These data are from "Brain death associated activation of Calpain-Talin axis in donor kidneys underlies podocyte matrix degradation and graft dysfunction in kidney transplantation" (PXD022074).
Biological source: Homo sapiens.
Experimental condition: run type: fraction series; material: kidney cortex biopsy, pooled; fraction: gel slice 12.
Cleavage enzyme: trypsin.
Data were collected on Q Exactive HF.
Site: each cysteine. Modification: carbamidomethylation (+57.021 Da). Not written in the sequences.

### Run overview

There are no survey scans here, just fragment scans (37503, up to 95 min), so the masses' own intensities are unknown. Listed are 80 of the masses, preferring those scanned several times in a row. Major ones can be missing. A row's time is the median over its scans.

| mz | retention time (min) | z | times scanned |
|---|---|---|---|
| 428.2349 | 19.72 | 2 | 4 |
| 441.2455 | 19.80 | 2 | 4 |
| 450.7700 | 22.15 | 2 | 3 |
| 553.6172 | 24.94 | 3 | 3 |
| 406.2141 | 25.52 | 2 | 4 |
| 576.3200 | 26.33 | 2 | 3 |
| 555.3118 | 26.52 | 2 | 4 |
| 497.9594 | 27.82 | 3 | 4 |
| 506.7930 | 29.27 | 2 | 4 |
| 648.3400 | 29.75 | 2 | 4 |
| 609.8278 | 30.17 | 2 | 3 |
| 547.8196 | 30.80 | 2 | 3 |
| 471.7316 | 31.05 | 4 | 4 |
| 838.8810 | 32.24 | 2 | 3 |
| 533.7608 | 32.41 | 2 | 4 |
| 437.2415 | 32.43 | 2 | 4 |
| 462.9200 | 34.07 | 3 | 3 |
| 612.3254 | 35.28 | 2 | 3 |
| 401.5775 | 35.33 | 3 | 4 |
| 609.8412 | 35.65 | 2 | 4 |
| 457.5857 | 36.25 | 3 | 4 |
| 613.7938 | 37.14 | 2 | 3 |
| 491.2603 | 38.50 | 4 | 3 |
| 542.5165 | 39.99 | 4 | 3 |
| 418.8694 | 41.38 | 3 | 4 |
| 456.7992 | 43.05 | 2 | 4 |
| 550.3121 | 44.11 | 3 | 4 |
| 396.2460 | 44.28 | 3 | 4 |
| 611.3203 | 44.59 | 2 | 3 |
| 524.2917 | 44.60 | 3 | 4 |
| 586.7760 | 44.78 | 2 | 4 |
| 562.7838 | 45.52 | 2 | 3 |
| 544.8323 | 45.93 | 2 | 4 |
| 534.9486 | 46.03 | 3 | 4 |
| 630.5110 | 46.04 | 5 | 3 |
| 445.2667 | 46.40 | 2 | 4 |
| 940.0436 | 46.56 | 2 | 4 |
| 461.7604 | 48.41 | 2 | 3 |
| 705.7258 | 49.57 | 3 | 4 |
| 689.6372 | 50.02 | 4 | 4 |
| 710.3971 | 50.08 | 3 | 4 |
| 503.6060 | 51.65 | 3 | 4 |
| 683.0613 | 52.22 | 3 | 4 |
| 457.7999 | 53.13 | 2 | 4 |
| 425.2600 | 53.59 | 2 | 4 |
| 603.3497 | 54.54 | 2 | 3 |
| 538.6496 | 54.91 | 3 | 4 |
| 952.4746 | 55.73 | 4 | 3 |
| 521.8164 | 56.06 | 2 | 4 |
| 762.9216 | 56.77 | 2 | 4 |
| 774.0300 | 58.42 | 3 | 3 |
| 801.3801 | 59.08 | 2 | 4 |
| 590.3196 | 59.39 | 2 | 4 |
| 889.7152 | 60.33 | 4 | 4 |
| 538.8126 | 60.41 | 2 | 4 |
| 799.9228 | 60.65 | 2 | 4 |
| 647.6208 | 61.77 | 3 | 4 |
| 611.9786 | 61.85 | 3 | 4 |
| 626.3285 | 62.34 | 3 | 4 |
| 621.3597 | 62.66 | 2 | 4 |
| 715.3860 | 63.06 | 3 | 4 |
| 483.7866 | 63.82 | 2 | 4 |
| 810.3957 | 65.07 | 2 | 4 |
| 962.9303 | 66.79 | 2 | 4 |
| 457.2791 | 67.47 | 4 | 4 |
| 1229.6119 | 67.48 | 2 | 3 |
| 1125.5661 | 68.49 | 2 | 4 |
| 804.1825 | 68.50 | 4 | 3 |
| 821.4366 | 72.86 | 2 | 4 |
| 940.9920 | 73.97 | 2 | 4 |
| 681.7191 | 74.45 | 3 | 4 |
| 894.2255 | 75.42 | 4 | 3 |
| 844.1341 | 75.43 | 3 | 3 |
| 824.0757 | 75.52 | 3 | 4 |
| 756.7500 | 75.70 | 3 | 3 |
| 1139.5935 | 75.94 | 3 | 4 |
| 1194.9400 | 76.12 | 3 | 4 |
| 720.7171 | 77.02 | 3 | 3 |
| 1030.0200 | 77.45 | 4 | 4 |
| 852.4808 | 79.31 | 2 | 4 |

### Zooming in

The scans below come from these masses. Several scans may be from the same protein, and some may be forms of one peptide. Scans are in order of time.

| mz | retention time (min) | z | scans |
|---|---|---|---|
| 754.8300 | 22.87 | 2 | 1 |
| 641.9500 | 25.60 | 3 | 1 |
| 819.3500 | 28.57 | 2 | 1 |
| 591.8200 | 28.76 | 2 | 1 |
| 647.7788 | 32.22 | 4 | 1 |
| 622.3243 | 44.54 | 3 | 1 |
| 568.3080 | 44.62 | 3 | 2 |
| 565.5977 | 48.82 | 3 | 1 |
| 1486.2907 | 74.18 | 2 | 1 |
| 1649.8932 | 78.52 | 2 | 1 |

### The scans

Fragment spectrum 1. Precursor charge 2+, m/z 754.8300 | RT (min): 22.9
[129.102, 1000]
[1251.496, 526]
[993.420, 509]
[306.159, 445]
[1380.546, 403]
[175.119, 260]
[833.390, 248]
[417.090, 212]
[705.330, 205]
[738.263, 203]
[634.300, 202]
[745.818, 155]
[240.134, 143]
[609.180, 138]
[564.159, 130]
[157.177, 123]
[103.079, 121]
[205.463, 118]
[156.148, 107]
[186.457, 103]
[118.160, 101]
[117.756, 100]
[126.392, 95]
Proposed peptide: KEEECQAGAAEMR
Match probability: 99%
Protein: CDK5 regulatory subunit-associated protein 3 (CDK5RAP3, Q96JB5)
Peak annotations: 175.119 y1 | 306.159 y2 | 634.300 y6 | 705.330 y7 | 833.390 y8 | 993.420 y9 | 1251.496 y11 | 1380.546 y12 | 240.134 b2-18 | 745.818 p-18^2

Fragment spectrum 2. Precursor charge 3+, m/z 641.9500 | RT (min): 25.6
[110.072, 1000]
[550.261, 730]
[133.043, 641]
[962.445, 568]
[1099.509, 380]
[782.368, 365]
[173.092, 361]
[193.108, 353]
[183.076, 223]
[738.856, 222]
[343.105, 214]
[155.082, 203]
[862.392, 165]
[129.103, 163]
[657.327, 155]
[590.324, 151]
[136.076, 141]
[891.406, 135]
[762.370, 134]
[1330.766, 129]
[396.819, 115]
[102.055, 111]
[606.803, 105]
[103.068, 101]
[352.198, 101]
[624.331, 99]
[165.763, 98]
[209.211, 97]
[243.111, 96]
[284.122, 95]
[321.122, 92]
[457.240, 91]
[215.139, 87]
Proposed peptide: EACSYTIHAEGDERGTK
Match probability: 90%
Protein: Malonate--CoA ligase ACSF3, mitochondrial (ACSF3, Q4G176)
Peak annotations: 590.324 y5 | 762.370 y7 | 891.406 y8 | 962.445 y9 | 1099.509 y10 | 550.261 y10^2 | 606.803 y11^2 | 657.327 y12^2 | 738.856 y13^2 | 782.368 y14^2 | 862.392 y15^2 | 129.103 y1-18 | 183.076 b2-18 | 343.105 b3-18 | 102.055 a1 | 173.092 a2 | 215.139 int(TI) | 352.198 int(TIH) | 110.072 H immonium | 133.043 C(cam) immonium | 136.076 Y immonium

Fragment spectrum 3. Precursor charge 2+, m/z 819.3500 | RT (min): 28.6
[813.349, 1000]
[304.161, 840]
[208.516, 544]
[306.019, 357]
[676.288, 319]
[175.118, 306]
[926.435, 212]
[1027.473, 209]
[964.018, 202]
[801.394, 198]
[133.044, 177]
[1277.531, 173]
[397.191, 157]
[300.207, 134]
Proposed peptide: EACSYTIHAEGDER
Match probability: 90%
Protein: Malonate--CoA ligase ACSF3, mitochondrial (ACSF3, Q4G176)
Peak annotations: 175.118 y1 | 304.161 y2 | 676.288 y6 | 813.349 y7 | 926.435 y8 | 1027.473 y9 | 133.044 C(cam) immonium

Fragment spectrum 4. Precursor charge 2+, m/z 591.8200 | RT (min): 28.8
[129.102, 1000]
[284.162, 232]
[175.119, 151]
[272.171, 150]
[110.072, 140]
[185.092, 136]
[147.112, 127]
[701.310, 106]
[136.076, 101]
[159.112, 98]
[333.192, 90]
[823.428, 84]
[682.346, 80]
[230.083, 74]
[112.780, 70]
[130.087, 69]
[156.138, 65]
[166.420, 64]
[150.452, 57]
Proposed peptide: unidentified

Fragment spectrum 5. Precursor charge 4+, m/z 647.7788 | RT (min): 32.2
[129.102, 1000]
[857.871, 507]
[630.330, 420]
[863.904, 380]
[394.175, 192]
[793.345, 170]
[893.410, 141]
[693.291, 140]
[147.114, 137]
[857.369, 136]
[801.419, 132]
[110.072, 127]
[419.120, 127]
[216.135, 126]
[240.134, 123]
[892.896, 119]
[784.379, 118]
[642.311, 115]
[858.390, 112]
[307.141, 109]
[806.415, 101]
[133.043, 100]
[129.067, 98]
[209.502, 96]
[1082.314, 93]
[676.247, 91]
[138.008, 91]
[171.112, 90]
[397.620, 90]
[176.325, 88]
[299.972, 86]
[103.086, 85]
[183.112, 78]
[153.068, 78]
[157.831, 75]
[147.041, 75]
Proposed peptide: KEEECQAGAAEMREQFYHSCK
Match probability: 90%
Protein: CDK5 regulatory subunit-associated protein 3 (CDK5RAP3, Q96JB5)
Peak annotations: 147.114 y1 | 307.141 y2 | 394.175 y3 | 793.345 y12^2 | 857.369 y14^2 | 892.896 y15^2 | 129.102 y1-18 | 240.134 b2-18 | 110.072 H immonium | 133.043 C(cam) immonium

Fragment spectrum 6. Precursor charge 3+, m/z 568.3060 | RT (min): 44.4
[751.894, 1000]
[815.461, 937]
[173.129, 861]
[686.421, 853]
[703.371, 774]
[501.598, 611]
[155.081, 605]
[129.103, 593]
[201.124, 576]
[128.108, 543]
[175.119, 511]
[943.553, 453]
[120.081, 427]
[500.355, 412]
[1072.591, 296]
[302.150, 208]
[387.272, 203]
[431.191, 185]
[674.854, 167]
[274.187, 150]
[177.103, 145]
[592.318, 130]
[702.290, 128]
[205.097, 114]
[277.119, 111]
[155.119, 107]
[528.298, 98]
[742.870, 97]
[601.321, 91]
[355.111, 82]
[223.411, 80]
Proposed peptide: VTPGFEEKEGELLVR
Match probability: 99%
Protein: Malonate--CoA ligase ACSF3, mitochondrial (ACSF3, Q4G176)
Peak annotations: 175.119 y1 | 274.187 y2 | 387.272 y3 | 500.355 y4 | 686.421 y6 | 815.461 y7 | 943.553 y8 | 1072.591 y9 | 601.321 y10^2 | 674.854 y11^2 | 703.371 y12^2 | 751.894 y13^2 | 501.598 y13^3 | 201.124 b2 | 528.298 y9-17^2 | 592.318 y10-18^2 | 173.129 a2 | 155.081 int(PG) | 177.103 int(GF-28) | 205.097 int(GF) | 277.119 int(FE) | 302.150 int(PGF) | 431.191 int(PGFE) | 120.081 F immonium

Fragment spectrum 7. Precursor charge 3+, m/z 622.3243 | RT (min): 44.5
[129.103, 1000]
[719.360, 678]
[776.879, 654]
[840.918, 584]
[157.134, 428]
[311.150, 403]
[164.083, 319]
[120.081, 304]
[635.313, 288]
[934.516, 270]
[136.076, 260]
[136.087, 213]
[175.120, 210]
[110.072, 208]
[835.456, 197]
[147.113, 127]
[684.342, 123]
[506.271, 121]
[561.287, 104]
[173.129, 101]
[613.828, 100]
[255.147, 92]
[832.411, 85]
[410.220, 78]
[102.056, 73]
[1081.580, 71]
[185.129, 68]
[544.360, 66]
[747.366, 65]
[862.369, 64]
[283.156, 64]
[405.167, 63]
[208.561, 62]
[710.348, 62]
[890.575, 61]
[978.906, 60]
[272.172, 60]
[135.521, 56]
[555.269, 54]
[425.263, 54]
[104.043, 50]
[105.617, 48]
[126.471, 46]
Proposed peptide: ALKDERFQLEEFSPR
Match probability: 99%
Protein: Cell adhesion molecule 4 (CADM4, Q8NFZ8)
Peak annotations: 175.120 y1 | 272.172 y2 | 506.271 y4 | 635.313 y5 | 719.360 y11^2 | 776.879 y12^2 | 840.918 y13^2 | 185.129 b2 | 255.147 y2-17 | 710.348 y11-18^2 | 832.411 y13-17^2 | 157.134 a2 | 102.056 E immonium | 120.081 F immonium

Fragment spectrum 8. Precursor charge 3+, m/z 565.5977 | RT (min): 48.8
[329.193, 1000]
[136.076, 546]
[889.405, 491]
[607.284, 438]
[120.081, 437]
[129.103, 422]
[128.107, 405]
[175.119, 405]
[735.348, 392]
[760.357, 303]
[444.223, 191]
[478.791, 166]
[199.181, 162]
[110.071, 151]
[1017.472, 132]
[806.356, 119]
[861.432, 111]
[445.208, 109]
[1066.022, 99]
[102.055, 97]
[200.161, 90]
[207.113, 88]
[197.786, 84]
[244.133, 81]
Proposed peptide: (+42.01)-IFRDGEEAGAYDGPR
Match probability: 75%
Next best: none of these (prob. 25%)
Protein: Protein disulfide-isomerase A3 (PDIA3, P30101), if the peptide is right
Peak annotations: 175.119 y1 | 329.193 y3 | 444.223 y4 | 607.284 y5 | 735.348 y7 | 760.357 b6 | 889.405 b7 | 445.208 b7^2 | 1017.472 b9 | 128.107 a1 | 102.055 E immonium | 120.081 F immonium | 136.076 Y immonium

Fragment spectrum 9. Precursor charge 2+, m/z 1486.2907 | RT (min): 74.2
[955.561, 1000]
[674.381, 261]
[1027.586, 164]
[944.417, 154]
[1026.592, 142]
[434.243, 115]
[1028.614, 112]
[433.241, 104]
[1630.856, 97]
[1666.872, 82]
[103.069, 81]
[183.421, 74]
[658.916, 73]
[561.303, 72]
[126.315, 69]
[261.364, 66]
Proposed peptide: AVELSEEADVLSVSQFQLAPAILQGQTK
Match probability: 60%
Next best: none of these (prob. 40%)
Protein: CDK5 regulatory subunit-associated protein 3 (CDK5RAP3, Q96JB5), if the peptide is right
Peak annotations: 433.241 y4 | 561.303 y5 | 674.381 y6 | 955.561 y9 | 1026.592 y10 | 944.417 b9 | 1027.586 y10 13C

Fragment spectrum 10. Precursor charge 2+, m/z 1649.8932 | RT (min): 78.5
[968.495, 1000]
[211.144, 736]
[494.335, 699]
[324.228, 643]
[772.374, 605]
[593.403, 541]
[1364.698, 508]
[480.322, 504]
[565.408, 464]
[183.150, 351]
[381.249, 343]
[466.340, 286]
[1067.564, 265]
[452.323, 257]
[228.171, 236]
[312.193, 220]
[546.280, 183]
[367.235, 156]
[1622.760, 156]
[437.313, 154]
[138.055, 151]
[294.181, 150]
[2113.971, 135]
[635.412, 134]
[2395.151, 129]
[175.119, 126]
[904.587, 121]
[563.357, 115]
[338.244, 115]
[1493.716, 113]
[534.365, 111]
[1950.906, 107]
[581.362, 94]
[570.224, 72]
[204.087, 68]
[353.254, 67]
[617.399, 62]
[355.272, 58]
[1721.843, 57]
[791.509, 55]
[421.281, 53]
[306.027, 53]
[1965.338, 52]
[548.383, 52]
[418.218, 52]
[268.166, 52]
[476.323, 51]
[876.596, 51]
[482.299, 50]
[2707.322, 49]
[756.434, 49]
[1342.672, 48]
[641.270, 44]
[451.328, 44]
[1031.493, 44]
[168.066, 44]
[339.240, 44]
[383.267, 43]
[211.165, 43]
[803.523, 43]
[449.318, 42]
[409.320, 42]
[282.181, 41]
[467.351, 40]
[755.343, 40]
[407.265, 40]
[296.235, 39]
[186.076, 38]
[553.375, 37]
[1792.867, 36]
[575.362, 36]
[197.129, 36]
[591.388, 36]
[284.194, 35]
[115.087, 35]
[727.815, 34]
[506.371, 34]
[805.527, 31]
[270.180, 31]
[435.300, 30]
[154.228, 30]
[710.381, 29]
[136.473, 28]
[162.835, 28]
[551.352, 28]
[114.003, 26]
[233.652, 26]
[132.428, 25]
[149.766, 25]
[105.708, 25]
Proposed peptide: LGVPLLPLTPAIYTGAVEEPAEVPVPEQGWR
Match probability: 99%
Protein: Malonate--CoA ligase ACSF3, mitochondrial (ACSF3, Q4G176)
Peak annotations: 175.119 y1 | 418.218 y3 | 546.280 y4 | 772.374 y6 | 968.495 y8 | 1067.564 y9 | 1364.698 y12 | 1493.716 y13 | 1622.760 y14 | 1721.843 y15 | 1792.867 y16 | 2395.151 y22 | 270.180 b3 | 367.235 b4 | 480.322 b5 | 593.403 b6 | 904.587 b9 | 755.343 y6-17 | 339.240 a4 | 452.323 a5 | 565.408 a6 | 876.596 a9 | 282.181 int(PAI) | 294.181 int(PVP) | 312.193 int(PLT) | 324.228 int(PLL) | 421.281 int(PLLP) | 437.313 int(LLPL) | 534.365 int(PLLPL) | 635.412 int(PLLPLT)

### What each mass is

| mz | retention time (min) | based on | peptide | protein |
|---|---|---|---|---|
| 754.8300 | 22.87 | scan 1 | KEEECQAGAAEMR | CDK5RAP3 |
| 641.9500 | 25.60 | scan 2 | EACSYTIHAEGDERGTK | ACSF3 |
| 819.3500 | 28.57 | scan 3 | EACSYTIHAEGDER | ACSF3 |
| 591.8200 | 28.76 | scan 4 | unknown | - |
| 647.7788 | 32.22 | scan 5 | KEEECQAGAAEMREQFYHSCK | CDK5RAP3 |
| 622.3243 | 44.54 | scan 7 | ALKDERFQLEEFSPR | CADM4 |
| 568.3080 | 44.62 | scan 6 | VTPGFEEKEGELLVR | ACSF3 |
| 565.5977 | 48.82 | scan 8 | (+42.01)-IFRDGEEAGAYDGPR (uncertain) | PDIA3, if the peptide is right |
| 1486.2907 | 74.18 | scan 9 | AVELSEEADVLSVSQFQLAPAILQGQTK (uncertain) | CDK5RAP3, if the peptide is right |
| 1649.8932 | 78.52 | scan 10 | LGVPLLPLTPAIYTGAVEEPAEVPVPEQGWR | ACSF3 |

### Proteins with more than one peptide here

- Scans 1 and 5: 2 peptides of CDK5 regulatory subunit-associated protein 3 (CDK5RAP3, Q96JB5). These scans cover residues 146-166 of its 506 residues. Scan 9 may belong here too.
- Scans 2, 3, 6 and 10: 4 peptides of Malonate--CoA ligase ACSF3, mitochondrial (ACSF3, Q4G176). These scans cover residues 163-193 and 397-428 of its 576 residues.